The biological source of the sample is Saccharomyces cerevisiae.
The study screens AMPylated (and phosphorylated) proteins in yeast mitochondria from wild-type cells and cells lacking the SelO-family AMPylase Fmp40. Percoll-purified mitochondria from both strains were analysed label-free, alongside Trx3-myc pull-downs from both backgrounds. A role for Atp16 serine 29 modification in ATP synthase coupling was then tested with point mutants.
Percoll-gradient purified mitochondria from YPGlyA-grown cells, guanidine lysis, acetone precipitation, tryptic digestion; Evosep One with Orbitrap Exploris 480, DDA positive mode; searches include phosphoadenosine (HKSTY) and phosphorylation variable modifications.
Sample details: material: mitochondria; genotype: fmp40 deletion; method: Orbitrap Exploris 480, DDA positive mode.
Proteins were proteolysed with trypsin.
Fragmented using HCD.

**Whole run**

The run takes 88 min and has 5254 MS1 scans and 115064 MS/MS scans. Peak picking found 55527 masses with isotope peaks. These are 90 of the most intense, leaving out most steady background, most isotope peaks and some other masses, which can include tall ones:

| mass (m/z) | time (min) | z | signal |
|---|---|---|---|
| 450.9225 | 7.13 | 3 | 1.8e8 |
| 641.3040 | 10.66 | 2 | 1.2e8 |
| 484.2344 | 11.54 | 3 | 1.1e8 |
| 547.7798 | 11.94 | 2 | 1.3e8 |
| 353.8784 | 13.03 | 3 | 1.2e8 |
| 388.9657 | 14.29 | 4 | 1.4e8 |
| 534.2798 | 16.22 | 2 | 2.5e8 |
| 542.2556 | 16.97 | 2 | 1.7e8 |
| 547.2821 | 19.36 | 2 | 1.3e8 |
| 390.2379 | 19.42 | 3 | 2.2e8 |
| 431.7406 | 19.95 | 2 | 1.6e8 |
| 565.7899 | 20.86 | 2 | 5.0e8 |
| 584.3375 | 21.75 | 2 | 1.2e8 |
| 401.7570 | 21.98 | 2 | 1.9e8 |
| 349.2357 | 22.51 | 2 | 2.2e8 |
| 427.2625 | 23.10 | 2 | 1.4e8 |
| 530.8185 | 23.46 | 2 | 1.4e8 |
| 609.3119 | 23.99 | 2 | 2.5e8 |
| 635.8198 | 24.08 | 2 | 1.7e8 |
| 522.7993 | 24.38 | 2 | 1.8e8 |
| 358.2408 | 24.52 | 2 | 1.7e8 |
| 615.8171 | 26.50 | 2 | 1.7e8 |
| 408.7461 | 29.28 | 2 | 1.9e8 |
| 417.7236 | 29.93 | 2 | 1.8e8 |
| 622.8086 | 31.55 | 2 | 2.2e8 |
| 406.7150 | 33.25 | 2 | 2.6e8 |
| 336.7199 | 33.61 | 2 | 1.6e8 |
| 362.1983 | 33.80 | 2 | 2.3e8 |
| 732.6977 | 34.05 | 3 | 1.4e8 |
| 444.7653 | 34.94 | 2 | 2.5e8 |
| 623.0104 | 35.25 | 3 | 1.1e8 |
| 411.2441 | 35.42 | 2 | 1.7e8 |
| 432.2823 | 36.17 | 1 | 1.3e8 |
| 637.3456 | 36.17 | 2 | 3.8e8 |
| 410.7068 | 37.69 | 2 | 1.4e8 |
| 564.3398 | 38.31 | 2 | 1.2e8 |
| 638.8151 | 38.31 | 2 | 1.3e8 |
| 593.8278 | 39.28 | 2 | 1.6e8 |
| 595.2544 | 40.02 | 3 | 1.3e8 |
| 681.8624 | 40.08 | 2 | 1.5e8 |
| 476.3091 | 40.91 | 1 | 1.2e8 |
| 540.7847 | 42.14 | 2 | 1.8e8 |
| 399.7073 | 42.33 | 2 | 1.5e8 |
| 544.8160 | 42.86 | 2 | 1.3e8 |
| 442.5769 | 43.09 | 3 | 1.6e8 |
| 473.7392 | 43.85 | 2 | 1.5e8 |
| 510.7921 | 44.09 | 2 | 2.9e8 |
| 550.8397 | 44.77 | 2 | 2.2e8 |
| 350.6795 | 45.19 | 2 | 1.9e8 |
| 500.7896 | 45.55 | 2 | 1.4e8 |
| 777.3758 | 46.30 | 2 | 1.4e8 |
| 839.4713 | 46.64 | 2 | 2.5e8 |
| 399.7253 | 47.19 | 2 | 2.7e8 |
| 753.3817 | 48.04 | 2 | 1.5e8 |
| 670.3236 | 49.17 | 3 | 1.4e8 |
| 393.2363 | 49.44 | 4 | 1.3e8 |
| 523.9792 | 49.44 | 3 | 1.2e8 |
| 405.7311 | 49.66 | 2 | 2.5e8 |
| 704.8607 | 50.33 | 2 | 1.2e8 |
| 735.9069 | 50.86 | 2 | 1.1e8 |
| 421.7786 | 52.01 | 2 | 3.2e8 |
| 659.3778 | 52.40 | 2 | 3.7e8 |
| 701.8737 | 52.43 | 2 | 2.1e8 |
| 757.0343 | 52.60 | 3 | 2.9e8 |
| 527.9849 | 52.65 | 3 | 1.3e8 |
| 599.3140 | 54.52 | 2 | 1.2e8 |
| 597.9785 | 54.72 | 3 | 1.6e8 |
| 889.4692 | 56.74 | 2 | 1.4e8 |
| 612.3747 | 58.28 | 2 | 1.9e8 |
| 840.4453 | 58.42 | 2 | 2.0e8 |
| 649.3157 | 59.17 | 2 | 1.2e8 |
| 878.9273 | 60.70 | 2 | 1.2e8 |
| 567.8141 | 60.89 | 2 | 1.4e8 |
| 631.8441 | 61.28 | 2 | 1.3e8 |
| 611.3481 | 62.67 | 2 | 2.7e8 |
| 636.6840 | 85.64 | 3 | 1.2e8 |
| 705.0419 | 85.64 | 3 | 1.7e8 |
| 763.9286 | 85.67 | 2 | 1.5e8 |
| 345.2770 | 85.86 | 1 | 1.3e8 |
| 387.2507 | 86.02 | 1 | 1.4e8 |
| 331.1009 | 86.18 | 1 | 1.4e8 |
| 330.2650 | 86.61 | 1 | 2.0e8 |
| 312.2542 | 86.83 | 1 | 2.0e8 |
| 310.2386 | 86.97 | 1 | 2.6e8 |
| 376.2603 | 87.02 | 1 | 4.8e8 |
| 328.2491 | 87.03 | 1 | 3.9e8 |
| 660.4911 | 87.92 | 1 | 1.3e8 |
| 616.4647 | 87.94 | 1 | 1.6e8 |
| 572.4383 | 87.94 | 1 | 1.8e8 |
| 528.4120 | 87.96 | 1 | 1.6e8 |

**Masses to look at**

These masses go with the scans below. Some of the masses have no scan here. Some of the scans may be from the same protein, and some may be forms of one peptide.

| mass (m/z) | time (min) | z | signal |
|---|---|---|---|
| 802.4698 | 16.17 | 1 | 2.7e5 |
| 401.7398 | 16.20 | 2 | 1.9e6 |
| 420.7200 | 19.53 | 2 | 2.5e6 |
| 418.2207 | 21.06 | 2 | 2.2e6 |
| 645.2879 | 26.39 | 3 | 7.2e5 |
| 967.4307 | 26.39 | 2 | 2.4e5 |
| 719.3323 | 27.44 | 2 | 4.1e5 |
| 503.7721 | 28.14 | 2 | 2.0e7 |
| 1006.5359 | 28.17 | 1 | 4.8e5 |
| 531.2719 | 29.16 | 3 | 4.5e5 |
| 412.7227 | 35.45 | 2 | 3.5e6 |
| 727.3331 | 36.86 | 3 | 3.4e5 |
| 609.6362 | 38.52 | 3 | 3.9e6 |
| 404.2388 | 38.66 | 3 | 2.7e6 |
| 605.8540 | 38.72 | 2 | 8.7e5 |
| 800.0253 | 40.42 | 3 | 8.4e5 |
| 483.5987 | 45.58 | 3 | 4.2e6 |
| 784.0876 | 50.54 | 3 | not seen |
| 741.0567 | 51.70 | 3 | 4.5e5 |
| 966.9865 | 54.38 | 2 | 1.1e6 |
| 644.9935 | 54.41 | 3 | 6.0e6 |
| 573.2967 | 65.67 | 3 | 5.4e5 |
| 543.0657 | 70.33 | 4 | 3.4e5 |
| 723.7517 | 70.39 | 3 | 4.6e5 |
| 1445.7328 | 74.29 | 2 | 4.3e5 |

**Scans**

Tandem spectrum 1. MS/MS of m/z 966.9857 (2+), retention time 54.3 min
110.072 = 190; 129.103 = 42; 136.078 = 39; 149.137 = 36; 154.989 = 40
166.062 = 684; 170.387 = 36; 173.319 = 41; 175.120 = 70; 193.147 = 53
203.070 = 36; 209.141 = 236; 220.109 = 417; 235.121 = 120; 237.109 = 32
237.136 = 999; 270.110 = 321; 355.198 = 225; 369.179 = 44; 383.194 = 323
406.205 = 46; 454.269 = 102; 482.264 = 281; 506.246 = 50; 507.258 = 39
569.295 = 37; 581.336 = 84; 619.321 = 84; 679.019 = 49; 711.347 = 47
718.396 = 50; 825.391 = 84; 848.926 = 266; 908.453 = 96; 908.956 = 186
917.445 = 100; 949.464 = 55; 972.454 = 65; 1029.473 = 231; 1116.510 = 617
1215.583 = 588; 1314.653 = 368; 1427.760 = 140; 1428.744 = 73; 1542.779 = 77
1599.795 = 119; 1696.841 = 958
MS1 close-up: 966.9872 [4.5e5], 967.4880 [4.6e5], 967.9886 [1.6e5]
Marked peaks:
175.120  y1+ +R
406.205  y4+ +GSS
507.258  y5+ +T
711.347  y7+ +FG
825.391  y8+ +N
972.454  y9+ +F
1029.473  y10+ +G
1116.510  y11+ +S
1215.583  y12+ +V
1314.653  y13+ +V
1427.760  y14+ +I
1542.779  y15+ +D
1599.795  y16+ +G
1696.841  y17+ +P
848.926  y17++
917.445  y18++ +H
237.136  b2+ +VH
506.246  b5+ +PGD
619.321  b6+ +I
718.396  b7+ +V
908.453  y18-H2O++
908.956  y18-NH3++
209.141  a2+
235.121  internal HP
270.110  internal PGD
383.194  internal PGDI
482.264  internal PGDIV
581.336  internal PGDIVV
110.072  immonium H
Putative peptide: VHPGDIVVSGFNFGTGSSR (very strong, 99%)
From: Homoaconitase, mitochondrial (LYS4, P49367)

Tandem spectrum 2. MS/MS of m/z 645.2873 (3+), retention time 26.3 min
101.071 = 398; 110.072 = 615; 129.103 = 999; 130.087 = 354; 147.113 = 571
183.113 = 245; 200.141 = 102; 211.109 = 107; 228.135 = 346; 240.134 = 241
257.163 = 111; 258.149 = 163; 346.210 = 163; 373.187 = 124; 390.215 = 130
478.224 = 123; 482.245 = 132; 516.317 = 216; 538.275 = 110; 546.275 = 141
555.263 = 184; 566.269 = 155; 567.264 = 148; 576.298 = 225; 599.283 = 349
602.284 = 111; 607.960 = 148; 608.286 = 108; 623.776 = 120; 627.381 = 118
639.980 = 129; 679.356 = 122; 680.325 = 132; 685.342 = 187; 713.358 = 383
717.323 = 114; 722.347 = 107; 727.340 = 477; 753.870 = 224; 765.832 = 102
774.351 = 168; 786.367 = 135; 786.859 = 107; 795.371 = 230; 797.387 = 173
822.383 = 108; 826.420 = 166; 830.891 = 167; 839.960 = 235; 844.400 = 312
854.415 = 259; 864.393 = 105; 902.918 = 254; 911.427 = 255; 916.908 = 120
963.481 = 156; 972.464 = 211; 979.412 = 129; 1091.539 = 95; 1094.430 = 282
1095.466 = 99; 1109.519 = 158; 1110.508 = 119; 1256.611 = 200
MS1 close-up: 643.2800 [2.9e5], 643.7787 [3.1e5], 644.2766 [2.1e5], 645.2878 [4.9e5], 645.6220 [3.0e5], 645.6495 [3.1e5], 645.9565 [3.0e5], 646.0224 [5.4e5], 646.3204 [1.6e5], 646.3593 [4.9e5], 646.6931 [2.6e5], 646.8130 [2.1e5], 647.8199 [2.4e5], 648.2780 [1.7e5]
Marked peaks:
147.113  y1+ +K
390.215  y3+ +GW
979.412  y8+
1094.430  y9+ +D
916.908  y15++
373.187  b3+ +TRD
599.283  b5+ +PE
727.340  b6+ +Q
478.224  b8++ +ID
129.103  y1-H2O+
130.087  y1-NH3+
101.071  immonium Q
Putative peptide: TRDPEQIDDDETEGWK (very strong, 99%)
From: Mitochondrial import inner membrane translocase subunit TIM44 (TIM44, Q01852)

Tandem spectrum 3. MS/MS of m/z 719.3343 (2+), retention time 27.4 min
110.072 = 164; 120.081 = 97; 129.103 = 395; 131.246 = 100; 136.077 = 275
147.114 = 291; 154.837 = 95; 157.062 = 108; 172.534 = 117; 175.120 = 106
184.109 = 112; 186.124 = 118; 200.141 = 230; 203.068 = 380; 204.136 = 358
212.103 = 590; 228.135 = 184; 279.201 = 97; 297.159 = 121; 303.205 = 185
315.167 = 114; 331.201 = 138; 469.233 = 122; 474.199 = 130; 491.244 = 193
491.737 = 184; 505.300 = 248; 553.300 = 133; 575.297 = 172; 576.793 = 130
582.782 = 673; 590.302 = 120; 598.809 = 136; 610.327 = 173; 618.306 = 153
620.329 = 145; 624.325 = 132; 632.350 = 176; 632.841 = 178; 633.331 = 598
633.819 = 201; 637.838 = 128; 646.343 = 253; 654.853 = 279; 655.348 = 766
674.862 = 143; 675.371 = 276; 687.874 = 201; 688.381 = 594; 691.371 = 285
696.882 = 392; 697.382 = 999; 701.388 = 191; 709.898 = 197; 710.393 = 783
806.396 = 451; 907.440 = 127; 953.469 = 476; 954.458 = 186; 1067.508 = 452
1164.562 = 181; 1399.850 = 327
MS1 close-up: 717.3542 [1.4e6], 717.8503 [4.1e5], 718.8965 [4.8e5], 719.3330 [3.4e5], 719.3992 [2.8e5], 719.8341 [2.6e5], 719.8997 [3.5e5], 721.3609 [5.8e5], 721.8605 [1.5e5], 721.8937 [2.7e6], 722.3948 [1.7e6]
Marked peaks:
147.114  y1+ +K
204.136  y2+ +G
303.205  y3+ +V
505.300  y5+ +TT
620.329  y6+ +D
691.371  y7+ +A
806.396  y8+ +D
953.469  y9+ +F
1067.508  y10+ +N
1164.562  y11+ +P
582.782  y11++
618.306  y12++ +A
203.068  b2+ +SD
129.103  y1-H2O+
186.124  y2-H2O+
474.199  internal PNFD
120.081  immonium F
Putative peptide: SDAPNFDADTTVGK (very strong, 99%)
From: Peroxiredoxin PRX1, mitochondrial (PRX1, P34227)

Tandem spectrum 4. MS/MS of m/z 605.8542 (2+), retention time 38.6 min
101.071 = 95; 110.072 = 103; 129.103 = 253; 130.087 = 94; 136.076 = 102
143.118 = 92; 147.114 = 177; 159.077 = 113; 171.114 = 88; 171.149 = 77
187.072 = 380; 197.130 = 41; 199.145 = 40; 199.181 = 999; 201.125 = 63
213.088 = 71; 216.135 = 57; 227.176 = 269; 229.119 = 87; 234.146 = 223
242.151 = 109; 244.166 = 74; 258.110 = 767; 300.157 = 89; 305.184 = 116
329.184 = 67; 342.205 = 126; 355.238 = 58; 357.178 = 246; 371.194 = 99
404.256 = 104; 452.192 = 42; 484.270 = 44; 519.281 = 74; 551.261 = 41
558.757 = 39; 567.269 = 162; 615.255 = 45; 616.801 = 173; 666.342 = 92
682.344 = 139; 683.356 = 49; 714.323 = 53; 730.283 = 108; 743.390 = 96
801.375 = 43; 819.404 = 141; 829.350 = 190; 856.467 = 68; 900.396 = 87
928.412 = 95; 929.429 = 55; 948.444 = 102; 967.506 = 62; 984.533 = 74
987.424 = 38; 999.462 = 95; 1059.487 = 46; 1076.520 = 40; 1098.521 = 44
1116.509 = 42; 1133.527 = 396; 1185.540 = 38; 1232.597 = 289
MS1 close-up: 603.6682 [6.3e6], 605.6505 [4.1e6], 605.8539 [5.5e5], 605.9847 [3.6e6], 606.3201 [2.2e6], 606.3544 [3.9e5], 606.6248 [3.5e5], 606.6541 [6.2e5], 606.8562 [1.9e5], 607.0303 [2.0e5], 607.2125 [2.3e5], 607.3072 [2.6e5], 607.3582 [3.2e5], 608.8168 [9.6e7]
Marked peaks:
147.114  y1+ +K
244.166  y2+ +P
743.390  y6+
856.467  y7+ +L
984.533  y8+ +Q
227.176  b2+ +LI
355.238  b3+ +Q
484.270  b8++
129.103  y1-H2O+
130.087  y1-NH3+
967.506  y8-NH3+
199.181  a2+
329.184  internal QLS
101.071  immonium Q
110.072  immonium H
Putative peptide: LIQLSQFHPK (very strong, 99%)
From: Peroxisomal protein 2 (PXP2, P47148)

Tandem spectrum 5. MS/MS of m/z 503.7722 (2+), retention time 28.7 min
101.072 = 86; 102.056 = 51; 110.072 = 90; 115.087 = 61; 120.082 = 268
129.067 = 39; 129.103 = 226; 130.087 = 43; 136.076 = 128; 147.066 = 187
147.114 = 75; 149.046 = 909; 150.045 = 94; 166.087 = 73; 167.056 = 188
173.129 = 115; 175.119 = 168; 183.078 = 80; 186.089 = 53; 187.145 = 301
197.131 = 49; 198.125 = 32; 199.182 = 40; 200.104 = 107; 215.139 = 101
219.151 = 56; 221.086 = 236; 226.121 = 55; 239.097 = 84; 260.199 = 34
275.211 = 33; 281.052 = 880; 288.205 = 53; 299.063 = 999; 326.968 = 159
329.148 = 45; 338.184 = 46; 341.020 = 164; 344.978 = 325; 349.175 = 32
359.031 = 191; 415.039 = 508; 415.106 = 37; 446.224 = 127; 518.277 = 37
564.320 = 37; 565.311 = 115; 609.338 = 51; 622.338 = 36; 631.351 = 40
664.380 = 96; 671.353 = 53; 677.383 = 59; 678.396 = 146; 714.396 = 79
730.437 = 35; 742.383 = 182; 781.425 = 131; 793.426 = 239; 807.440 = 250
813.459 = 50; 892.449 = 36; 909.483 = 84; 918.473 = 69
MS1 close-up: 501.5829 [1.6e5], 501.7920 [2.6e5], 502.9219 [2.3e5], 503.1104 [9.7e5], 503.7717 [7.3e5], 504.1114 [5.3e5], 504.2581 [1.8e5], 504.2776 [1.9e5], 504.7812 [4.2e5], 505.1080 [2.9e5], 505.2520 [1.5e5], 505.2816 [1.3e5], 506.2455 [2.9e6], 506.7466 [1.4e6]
Marked peaks:
175.119  y1+ +R
338.184  y2+ +Y
565.311  y4+ +NL
678.396  y5+ +I
807.440  y6+ +E
200.104  b2+ +AQ
329.148  b3+ +E
918.473  y7-NH3+
183.078  b2-NH3+
101.072  immonium Q
102.056  immonium E
136.076  immonium Y
Putative peptide: AQEINLYR (strong, 90%)
From: Mitochondrial import inner membrane translocase subunit TIM44 (TIM44, Q01852)

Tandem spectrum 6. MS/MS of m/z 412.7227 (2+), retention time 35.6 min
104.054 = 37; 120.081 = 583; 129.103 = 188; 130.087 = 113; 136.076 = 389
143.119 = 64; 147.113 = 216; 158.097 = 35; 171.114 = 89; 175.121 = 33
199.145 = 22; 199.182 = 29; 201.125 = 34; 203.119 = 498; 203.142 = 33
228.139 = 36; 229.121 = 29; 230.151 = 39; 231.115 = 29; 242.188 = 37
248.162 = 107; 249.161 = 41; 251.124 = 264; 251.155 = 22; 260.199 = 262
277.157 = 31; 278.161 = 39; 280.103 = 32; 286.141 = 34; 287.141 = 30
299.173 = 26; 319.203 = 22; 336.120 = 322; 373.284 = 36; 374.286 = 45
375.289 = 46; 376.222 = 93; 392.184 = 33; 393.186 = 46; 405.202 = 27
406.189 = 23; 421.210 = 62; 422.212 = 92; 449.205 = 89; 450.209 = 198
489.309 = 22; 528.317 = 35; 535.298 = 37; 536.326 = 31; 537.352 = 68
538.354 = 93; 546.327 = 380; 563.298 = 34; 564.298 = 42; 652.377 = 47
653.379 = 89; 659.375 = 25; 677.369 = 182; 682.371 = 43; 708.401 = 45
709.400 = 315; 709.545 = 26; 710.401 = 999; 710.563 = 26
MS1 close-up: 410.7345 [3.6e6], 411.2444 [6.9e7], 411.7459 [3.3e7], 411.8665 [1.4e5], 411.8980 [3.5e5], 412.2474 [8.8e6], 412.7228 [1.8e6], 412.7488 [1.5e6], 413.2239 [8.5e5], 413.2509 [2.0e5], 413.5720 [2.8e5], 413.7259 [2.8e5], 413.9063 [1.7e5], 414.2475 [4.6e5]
Marked peaks:
147.113  y1+ +K
248.162  y2+ +T
319.203  y3+ +A
376.222  y4+ +G
489.309  y5+ +L
546.327  y6+ +G
677.369  y7+ +M
129.103  y1-H2O+
130.087  y1-NH3+
230.151  y2-H2O+
528.317  y6-H2O+
251.124  a2+
299.173  internal GLGA
104.054  immonium M
120.081  immonium F
Putative peptide: FMGLGATK (very strong, 99%)
From: Homoaconitase, mitochondrial (LYS4, P49367)
Probable second peptide in the scan: IGDYILK (2+), giving b2+ 171.114, y2+ 260.199, b3+ 286.141, y3+ 373.284, b4+ 449.205, y6+ 708.401

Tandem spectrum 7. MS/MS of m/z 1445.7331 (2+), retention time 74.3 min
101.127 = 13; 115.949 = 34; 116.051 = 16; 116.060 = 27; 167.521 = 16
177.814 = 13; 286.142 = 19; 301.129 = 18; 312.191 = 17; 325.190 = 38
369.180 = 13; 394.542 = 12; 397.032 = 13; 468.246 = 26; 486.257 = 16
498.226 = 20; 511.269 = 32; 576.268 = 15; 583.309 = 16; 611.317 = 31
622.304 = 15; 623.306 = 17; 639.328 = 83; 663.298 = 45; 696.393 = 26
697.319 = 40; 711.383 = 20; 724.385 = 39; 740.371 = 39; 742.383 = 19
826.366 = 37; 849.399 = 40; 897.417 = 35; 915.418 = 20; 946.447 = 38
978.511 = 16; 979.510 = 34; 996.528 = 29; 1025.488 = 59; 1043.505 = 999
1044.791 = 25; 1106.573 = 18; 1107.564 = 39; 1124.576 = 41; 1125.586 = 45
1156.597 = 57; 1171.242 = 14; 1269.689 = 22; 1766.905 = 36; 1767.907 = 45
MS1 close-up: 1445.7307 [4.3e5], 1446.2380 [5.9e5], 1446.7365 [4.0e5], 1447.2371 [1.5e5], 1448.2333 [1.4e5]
Marked peaks:
576.268  y5+
663.298  y6+ +S
849.399  y8+ +SV
946.447  y9+ +P
1043.505  y10+ +P
1156.597  y11+ +I
1269.689  y12+ +I
742.383  y14++ +DV
1766.905  y17+ +PAD
286.142  b3+ +EGV
486.257  b5+ +VT
583.309  b6+ +P
696.393  b7+ +I
996.528  b9+ +NW
1124.576  b10+ +Q
1025.488  y10-H2O+
468.246  b5-H2O+
978.511  b9-H2O+
1106.573  b10-H2O+
1107.564  b10-NH3+
301.129  internal NW
312.191  internal TPI
325.190  internal PIN
498.226  internal PADDV
511.269  internal PINW
639.328  internal PINWQ
1125.586  b10+ isotope
1767.907  y17+ isotope
Putative peptide: EGVVTPINWQPADDVIIPPSVSNDEAK (very strong, 99%)
From: Peroxiredoxin PRX1, mitochondrial (PRX1, P34227)

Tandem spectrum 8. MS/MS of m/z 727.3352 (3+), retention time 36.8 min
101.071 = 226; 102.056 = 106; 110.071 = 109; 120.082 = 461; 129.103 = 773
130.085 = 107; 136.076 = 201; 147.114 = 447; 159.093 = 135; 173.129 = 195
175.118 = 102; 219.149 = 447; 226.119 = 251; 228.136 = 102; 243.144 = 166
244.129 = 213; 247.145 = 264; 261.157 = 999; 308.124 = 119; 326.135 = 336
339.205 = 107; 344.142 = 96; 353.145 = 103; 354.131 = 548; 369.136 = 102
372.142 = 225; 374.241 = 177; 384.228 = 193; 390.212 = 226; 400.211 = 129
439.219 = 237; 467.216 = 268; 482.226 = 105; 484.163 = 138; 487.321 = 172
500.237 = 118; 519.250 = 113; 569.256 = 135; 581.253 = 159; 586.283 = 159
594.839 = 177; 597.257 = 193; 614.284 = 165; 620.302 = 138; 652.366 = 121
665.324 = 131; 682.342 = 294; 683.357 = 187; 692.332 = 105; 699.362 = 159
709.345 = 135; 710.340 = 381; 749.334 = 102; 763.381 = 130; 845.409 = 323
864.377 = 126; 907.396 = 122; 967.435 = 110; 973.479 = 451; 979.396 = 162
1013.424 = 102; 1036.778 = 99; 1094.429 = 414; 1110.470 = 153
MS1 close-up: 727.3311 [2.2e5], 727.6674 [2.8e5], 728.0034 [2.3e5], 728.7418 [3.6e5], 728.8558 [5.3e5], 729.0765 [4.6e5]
Compared with scan 2, this peptide measures about 246.14 Da heavier. Shared peaks include scan 2's y1+, y3+, y8+ and y9+. Shifted by that mass: that scan's b5+ to 845.409 (b7+ here), b6+ to 973.479 (b8+ here).
Marked peaks:
147.114  y1+ +K
390.212  y3+ +GW
519.250  y4+ +E
620.302  y5+ +T
749.334  y6+ +E
864.377  y7+ +D
979.396  y8+ +D
1094.429  y9+ +D
967.435  y16++
247.145  b2+ +VF
845.409  b7+
973.479  b8+ +Q
129.103  y1-H2O+
130.085  y1-NH3+
219.149  a2+
101.071  immonium Q
102.056  immonium E
120.082  immonium F
159.093  immonium W
Putative peptide: VFTRDPEQIDDDETEGWK (very strong, 99%)
From: Mitochondrial import inner membrane translocase subunit TIM44 (TIM44, Q01852)

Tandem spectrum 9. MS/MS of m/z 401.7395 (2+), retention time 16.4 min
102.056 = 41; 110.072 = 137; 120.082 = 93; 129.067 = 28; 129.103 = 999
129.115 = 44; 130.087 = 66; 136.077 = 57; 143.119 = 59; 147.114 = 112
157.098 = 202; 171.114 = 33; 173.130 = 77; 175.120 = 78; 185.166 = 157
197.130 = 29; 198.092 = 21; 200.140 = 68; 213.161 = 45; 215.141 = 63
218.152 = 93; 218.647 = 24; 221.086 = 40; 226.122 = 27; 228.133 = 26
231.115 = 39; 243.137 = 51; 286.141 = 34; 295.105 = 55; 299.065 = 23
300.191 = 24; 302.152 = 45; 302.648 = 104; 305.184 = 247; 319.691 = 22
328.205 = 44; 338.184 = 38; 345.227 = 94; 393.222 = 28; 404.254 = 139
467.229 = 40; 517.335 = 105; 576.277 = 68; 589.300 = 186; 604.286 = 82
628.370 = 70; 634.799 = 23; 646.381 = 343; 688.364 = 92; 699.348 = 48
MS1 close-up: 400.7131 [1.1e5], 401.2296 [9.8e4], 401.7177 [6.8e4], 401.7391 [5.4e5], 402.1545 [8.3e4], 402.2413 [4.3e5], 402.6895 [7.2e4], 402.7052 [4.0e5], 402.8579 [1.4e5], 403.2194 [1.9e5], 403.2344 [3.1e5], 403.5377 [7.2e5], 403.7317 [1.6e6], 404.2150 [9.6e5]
Marked peaks:
147.114  y1+ +K
218.152  y2+ +A
305.184  y3+ +S
404.254  y4+ +V
517.335  y5+ +I
646.381  y6+ +E
157.098  b2+ +GV
286.141  b3+ +E
130.087  y1-NH3+
200.140  y2-H2O+
628.370  y6-H2O+
129.103  a2+
393.222  precursor-NH3++
185.166  internal IV-CO
213.161  internal IV
215.141  internal EI-CO
243.137  internal EI
300.191  internal IVS
102.056  immonium E
Putative peptide: GVEIVSAK (very strong, 99%)
From: Mitochondrial import inner membrane translocase subunit TIM44 (TIM44, Q01852)

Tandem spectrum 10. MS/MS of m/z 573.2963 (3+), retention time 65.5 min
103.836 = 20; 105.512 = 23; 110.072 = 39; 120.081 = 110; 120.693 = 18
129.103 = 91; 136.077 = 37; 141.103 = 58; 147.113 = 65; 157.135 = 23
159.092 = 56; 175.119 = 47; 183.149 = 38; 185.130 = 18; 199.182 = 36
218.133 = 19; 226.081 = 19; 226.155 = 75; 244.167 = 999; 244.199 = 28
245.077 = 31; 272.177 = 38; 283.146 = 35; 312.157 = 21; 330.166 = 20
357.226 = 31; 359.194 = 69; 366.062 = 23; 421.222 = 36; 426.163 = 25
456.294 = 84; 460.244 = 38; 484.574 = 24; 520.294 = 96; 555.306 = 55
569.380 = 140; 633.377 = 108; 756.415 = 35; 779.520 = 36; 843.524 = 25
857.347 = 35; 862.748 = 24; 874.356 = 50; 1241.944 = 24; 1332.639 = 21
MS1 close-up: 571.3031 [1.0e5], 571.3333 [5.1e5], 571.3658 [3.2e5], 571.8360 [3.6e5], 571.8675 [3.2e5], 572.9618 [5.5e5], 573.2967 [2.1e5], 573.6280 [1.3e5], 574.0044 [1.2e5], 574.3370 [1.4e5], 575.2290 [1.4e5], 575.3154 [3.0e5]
Marked peaks:
175.119  y1+ +R
421.222  y3+ +VM[Oxidation]
520.294  y4+ +V
633.377  y5+ +I
843.524  y7+ +PL
874.356  b7+
357.226  y3-CH4SO+
456.294  y4-CH4SO+
569.380  y5-CH4SO+
779.520  y7-CH4SO+
857.347  b7-NH3+
272.177  a2+
159.092  immonium W
Putative peptide: LWDESENPLIVVM[Oxidation]R selected as M+1 (strong, 85%)
From: Mitochondrial import inner membrane translocase subunit TIM44 (TIM44, Q01852)

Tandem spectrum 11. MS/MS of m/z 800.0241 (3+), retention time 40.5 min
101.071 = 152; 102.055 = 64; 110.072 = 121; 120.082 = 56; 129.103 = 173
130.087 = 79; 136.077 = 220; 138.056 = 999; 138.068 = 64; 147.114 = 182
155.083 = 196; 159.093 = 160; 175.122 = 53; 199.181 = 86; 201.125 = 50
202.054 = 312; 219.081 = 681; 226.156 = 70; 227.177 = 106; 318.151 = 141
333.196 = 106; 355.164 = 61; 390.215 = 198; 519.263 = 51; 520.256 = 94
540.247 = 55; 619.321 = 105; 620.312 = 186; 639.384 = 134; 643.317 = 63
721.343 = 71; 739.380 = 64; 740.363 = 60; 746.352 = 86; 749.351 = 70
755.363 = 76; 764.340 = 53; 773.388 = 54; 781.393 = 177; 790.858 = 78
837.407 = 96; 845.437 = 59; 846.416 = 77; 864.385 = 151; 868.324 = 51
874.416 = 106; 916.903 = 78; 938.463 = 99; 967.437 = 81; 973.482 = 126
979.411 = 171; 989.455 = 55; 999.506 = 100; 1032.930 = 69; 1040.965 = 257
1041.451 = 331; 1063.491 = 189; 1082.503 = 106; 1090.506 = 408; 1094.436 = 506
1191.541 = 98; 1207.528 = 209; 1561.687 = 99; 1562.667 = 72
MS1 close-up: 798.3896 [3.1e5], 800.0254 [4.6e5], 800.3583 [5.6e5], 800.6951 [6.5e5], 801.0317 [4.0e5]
Against scan 8, this peptide measures about 218.07 Da heavier. The peaks in common include that scan's y3+, y4+, y5+, y6+, y7+, y8+, y9+ and y16++. Moved by the same mass: scan 8's b7+ to 1063.491 (b9+ here), b8+ to 1191.541 (b10+ here).
Marked peaks:
147.114  y1+ +K
333.196  y2+ +W
390.215  y3+ +G
519.263  y4+ +E
620.312  y5+ +T
749.351  y6+ +E
864.385  y7+ +D
979.411  y8+ +D
1094.436  y9+ +D
1207.528  y10+ +I
1561.687  y13+ +PEQ
916.903  y15++ +RD
967.437  y16++ +T
1040.965  y17++ +F
1090.506  y18++ +V
219.081  b2+ +AM[Oxidation]
318.151  b3+ +V
837.407  b7+
1063.491  b9+ +PE
1191.541  b10+ +Q
129.103  y1-H2O+
130.087  y1-NH3+
155.083  b2-CH4SO+
999.506  b9-CH4SO+
355.164  internal PEQ
520.256  internal FTRD
101.071  immonium Q
102.055  immonium E
120.082  immonium F
159.093  immonium W
Putative peptide: AM[Oxidation]VFTRDPEQIDDDETEGWK (very strong, 99%)
From: Mitochondrial import inner membrane translocase subunit TIM44 (TIM44, Q01852)

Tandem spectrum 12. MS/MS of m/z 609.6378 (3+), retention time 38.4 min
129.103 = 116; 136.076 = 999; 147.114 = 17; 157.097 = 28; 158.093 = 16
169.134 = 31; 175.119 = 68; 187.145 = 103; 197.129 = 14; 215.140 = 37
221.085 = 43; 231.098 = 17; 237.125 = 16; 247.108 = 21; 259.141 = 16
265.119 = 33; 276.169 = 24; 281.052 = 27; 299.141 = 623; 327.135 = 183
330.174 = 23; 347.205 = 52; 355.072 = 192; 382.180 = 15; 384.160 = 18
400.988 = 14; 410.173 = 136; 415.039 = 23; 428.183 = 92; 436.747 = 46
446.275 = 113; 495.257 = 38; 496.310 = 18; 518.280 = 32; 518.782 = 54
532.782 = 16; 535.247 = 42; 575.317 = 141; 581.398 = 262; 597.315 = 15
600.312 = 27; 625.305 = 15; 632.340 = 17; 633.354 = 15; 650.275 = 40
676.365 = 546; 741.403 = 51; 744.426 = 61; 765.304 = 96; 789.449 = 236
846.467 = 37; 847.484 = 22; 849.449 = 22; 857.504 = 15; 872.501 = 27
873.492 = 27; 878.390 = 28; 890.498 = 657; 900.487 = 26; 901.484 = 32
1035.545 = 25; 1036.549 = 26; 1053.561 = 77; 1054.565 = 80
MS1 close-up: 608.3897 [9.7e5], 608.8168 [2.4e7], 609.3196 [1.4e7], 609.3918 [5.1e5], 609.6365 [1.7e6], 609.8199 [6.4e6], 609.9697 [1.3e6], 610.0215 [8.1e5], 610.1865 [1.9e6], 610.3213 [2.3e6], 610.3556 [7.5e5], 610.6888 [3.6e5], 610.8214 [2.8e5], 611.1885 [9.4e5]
Marked peaks:
175.119  y1+ +R
535.247  y5+
650.275  y6+ +D
765.304  y7+ +D
878.390  y8+ +I
633.354  b5+
849.449  b7+ +SE
158.093  y1-NH3+
259.141  b2-H2O+
136.076  immonium Y
Putative peptide: IYKEVSEVIDDGESSR selected as M+1 (moderate, 80%)
From: Mitochondrial import inner membrane translocase subunit TIM44 (TIM44, Q01852), if the peptide is right

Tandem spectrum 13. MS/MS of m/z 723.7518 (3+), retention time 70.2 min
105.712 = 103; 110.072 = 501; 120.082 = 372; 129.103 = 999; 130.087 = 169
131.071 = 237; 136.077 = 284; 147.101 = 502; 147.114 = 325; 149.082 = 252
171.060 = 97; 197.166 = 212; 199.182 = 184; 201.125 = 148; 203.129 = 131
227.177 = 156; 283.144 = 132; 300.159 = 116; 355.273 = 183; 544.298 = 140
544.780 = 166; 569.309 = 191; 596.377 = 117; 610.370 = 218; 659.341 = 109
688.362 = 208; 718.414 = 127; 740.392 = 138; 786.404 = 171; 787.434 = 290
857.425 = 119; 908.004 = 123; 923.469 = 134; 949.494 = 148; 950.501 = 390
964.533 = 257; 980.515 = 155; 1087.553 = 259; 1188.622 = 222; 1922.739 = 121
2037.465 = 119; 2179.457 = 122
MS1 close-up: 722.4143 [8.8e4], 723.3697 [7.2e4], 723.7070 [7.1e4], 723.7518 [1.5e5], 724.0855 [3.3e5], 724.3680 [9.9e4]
Marked peaks:
147.114  y1+ +K
544.298  y5+
688.362  y7+ +SG
787.434  y8+ +V
950.501  y9+ +Y
1087.553  y10+ +H
1188.622  y11+ +T
908.004  y17++
964.533  y18++ +I
355.273  b3+ +KLI
610.370  b11++
129.103  y1-H2O+
130.087  y1-NH3+
300.159  internal DLA
110.072  immonium H
136.077  immonium Y
Putative peptide: KLIIDLATLTHYVSGPNSVK (strong, 90%)
From: Homoaconitase, mitochondrial (LYS4, P49367)

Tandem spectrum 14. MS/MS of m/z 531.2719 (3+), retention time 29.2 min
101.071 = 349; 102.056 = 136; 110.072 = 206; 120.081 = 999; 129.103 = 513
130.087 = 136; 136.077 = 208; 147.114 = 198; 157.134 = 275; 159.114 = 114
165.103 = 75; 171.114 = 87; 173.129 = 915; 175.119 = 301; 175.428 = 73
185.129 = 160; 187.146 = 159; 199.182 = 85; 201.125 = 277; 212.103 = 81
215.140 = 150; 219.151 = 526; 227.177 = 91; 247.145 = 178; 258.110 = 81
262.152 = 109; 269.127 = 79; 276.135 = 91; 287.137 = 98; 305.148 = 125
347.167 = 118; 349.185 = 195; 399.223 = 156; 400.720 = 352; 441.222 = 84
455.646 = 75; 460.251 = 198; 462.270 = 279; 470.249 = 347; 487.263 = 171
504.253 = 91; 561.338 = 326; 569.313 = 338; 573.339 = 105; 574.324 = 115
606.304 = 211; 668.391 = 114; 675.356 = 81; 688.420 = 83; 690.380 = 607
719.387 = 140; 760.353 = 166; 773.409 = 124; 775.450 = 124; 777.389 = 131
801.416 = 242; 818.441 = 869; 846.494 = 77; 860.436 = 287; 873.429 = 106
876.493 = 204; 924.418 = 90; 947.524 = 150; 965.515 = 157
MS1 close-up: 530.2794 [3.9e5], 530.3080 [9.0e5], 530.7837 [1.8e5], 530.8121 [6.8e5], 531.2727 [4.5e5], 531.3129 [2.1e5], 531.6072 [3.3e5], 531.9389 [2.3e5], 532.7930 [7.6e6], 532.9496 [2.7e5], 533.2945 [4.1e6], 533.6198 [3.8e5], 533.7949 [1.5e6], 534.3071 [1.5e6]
Marked peaks:
175.119  y1+ +R
262.152  y2+ +S
470.249  y4+ +AH
569.313  y5+ +V
668.391  y6+ +V
777.389  b7+
924.418  b8+ +M[Oxidation]
760.353  b7-NH3+
102.056  immonium E
110.072  immonium H
120.081  immonium F
Putative peptide: KLDGSFEM[Oxidation]VVAHSR (strong, 90%)
From: NADPH--cytochrome P450 reductase (NCP1, P16603)

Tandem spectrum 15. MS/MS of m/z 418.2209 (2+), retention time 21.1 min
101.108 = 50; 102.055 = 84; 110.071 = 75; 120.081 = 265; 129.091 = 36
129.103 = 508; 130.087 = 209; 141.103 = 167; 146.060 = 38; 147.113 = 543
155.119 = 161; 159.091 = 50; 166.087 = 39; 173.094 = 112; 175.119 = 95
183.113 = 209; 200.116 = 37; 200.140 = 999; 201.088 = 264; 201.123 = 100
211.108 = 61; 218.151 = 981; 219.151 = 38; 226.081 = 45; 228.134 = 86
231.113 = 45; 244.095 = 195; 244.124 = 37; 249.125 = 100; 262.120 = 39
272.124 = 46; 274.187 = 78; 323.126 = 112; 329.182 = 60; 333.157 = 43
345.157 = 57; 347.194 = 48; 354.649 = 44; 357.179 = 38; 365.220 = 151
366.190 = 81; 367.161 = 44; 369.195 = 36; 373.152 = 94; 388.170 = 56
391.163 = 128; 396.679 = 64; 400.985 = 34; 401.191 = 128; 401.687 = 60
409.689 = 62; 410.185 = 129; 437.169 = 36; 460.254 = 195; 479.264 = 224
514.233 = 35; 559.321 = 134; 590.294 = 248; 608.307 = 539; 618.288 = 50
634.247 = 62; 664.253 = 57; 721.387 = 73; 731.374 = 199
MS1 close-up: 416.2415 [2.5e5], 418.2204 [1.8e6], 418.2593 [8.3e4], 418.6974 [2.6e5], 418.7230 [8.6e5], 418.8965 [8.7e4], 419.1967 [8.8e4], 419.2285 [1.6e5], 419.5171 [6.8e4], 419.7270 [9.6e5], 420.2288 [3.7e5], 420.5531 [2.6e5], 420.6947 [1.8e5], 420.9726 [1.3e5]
Marked peaks:
147.113  y1+ +K
218.151  y2+ +A
365.220  y3+ +F
479.264  y4+ +N
608.307  y5+ +E
721.387  y6+ +I
228.134  b2+ +NI
357.179  b3+ +E
618.288  b5+ +NF
129.103  y1-H2O+
130.087  y1-NH3+
201.123  y2-NH3+
590.294  y5-H2O+
211.108  b2-NH3+
200.140  a2+
329.182  a3+
226.081  internal EN-H2O
244.095  internal EN
262.120  internal NF
333.157  internal NFA
373.152  internal ENF-H2O
391.163  internal ENF
101.108  immonium K
102.055  immonium E
120.081  immonium F
Putative peptide: NIENFAK (very strong, 99%)
From: Homoaconitase, mitochondrial (LYS4, P49367)

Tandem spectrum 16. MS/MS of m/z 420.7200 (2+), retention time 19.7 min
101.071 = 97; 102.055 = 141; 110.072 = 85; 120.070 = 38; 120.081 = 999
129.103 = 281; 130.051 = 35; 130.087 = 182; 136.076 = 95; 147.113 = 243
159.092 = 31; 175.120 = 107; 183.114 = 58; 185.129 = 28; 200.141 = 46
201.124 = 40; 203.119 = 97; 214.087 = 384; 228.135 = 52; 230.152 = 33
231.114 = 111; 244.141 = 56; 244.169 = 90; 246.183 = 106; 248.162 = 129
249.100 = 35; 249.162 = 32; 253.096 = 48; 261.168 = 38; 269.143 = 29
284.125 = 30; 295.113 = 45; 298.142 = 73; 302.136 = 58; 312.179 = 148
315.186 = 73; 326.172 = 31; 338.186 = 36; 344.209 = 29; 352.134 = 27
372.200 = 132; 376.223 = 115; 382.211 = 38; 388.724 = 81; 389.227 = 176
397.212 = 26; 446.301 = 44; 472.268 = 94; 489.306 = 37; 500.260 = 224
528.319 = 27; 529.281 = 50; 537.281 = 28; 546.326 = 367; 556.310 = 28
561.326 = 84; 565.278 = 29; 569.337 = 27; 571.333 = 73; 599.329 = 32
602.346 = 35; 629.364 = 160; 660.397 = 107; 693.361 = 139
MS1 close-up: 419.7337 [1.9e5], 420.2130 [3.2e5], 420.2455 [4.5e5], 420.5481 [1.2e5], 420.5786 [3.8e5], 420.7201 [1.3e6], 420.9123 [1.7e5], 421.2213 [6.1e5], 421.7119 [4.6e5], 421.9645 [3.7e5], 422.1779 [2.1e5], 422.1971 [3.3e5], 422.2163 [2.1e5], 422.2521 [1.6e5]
Relative to scan 6, the neutral mass is about 15.99 Da heavier. Shared peaks include scan 6's y1+, y2+, y4+, y5+ and y6+. Shifted by that mass: that scan's y7+ to 693.361.
Marked peaks:
147.113  y1+ +K
248.162  y2+ +T
376.223  y4+ +GA
489.306  y5+ +L
546.326  y6+ +G
693.361  y7+ +M[Oxidation]
295.113  b2+ +FM[Oxidation]
352.134  b3+ +G
129.103  y1-H2O+
130.087  y1-NH3+
230.152  y2-H2O+
528.319  y6-H2O+
629.364  y7-CH4SO+
231.114  b2-CH4SO+
529.281  b6-CH4SO+
228.135  internal GLG
120.081  immonium F
Putative peptide: FM[Oxidation]GLGATK (very strong, 99%)
From: Homoaconitase, mitochondrial (LYS4, P49367)

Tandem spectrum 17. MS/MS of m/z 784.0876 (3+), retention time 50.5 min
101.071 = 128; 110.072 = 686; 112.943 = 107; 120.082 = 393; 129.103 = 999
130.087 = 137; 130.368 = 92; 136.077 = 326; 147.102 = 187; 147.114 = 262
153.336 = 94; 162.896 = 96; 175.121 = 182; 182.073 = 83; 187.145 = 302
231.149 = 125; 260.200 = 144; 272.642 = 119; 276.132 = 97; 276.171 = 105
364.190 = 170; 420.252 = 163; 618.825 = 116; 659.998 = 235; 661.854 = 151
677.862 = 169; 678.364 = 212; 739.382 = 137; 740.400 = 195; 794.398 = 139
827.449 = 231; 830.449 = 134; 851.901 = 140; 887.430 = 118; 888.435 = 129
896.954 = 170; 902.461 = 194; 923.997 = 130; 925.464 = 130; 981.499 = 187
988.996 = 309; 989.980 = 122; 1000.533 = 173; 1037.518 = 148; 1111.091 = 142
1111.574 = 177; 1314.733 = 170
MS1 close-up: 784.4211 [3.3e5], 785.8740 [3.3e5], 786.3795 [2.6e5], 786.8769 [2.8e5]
Marked peaks:
147.114  y1+ +K
260.200  y2+ +I
187.145  y3++ +I
1314.733  y12+
830.449  y15++ +HHA
1111.091  y20++
276.171  b2+ +KF
827.449  b7+
618.825  b12++
988.996  b18++
129.103  y1-H2O+
130.087  y1-NH3+
110.072  immonium H
120.082  immonium F
Putative peptide: KFLDSVHHAGGSIVHEFDIIK selected as M+1 (strong, 90%)
From: Protease B inhibitor 2 (PBI2, P0CT04)

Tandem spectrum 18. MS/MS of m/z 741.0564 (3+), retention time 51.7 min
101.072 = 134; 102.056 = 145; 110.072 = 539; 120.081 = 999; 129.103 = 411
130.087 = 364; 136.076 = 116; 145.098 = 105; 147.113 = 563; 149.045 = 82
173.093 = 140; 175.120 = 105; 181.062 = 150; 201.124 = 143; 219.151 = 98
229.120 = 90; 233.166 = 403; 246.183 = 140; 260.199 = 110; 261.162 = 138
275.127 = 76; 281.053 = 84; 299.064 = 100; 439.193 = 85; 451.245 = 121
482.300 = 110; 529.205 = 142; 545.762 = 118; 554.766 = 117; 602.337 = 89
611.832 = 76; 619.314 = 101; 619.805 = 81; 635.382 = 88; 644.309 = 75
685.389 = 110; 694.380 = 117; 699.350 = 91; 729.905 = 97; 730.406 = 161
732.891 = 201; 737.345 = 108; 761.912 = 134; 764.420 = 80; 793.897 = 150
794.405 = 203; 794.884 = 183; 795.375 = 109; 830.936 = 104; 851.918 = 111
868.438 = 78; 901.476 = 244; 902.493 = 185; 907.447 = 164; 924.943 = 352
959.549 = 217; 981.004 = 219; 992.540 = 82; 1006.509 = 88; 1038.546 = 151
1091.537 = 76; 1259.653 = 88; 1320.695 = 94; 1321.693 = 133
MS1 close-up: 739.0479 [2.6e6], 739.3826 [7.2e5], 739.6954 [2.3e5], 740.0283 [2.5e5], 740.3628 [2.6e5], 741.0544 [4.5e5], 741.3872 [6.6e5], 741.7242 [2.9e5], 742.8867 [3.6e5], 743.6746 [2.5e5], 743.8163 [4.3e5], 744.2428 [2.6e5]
Marked peaks:
147.113  y1+ +K
260.199  y2+ +I
635.382  y5+ +FDI
764.420  y6+ +E
901.476  y7+ +H
451.245  y7++
761.912  y14++
981.004  y18++
261.162  b2+ +FL
699.350  b6+
907.447  b8+ +HA
554.766  b11++ +GGS
1320.695  b13+ +IV
793.897  b15++ +HE
924.943  b17++ +FD
129.103  y1-H2O+
130.087  y1-NH3+
545.762  b11-H2O++
233.166  a2+
201.124  internal SI
229.120  internal LD
275.127  internal HH
439.193  internal DSVH
529.205  internal HEFD
102.056  immonium E
110.072  immonium H
120.081  immonium F
794.405  b15++ isotope
1321.693  b13+ isotope
Putative peptide: FLDSVHHAGGSIVHEFDIIK (very strong, 99%)
From: Protease B inhibitor 2 (PBI2, P0CT04)

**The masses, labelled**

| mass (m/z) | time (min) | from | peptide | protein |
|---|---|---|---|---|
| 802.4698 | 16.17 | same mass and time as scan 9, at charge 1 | GVEIVSAK | TIM44 |
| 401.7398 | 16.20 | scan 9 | GVEIVSAK | TIM44 |
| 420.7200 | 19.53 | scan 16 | FM[Oxidation]GLGATK | LYS4 |
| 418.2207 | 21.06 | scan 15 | NIENFAK | LYS4 |
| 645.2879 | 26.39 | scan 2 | TRDPEQIDDDETEGWK | TIM44 |
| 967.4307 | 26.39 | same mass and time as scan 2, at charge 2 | TRDPEQIDDDETEGWK | TIM44 |
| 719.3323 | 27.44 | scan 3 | SDAPNFDADTTVGK | PRX1 |
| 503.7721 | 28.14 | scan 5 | AQEINLYR | TIM44 |
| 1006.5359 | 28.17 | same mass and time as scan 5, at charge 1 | AQEINLYR | TIM44 |
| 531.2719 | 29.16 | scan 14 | KLDGSFEM[Oxidation]VVAHSR | NCP1 |
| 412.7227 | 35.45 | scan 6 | FMGLGATK | LYS4 |
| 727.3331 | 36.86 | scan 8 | VFTRDPEQIDDDETEGWK | TIM44 |
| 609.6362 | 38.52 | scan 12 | IYKEVSEVIDDGESSR selected as M+1 (uncertain) | TIM44, if the peptide is right |
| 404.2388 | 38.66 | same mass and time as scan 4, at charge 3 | LIQLSQFHPK | PXP2 |
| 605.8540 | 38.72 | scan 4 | LIQLSQFHPK | PXP2 |
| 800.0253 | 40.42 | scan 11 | AM[Oxidation]VFTRDPEQIDDDETEGWK | TIM44 |
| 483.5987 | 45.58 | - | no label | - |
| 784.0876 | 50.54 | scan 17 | KFLDSVHHAGGSIVHEFDIIK selected as M+1 | PBI2 |
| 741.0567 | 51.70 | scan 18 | FLDSVHHAGGSIVHEFDIIK | PBI2 |
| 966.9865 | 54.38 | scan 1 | VHPGDIVVSGFNFGTGSSR | LYS4 |
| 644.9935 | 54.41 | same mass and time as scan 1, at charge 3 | VHPGDIVVSGFNFGTGSSR | LYS4 |
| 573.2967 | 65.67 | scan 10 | LWDESENPLIVVM[Oxidation]R selected as M+1 | TIM44 |
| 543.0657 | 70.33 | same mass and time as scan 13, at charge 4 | KLIIDLATLTHYVSGPNSVK | LYS4 |
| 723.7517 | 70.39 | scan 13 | KLIIDLATLTHYVSGPNSVK | LYS4 |
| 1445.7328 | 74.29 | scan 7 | EGVVTPINWQPADDVIIPPSVSNDEAK | PRX1 |

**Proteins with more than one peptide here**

- Scans 1, 6, 13, 15 and 16: 4 peptides of Homoaconitase, mitochondrial (LYS4, P49367). These scans cover residues 67-74, 102-108, 298-317 and 561-579 of its 693 residues.
- Scans 2, 5, 8, 9, 10 and 11: 6 peptides of Mitochondrial import inner membrane translocase subunit TIM44 (TIM44, Q01852). These scans cover residues 242-255, 348-355, 371-378 and 399-418 of its 431 residues. Scan 12 may belong here too.
- Scans 3 and 7: 2 peptides of Peroxiredoxin PRX1, mitochondrial (PRX1, P34227). These scans cover residues 53-66 and 216-242 of its 261 residues.
- Scans 17 and 18: 2 peptides of Protease B inhibitor 2 (PBI2, P0CT04). These scans cover residues 20-40 of its 75 residues.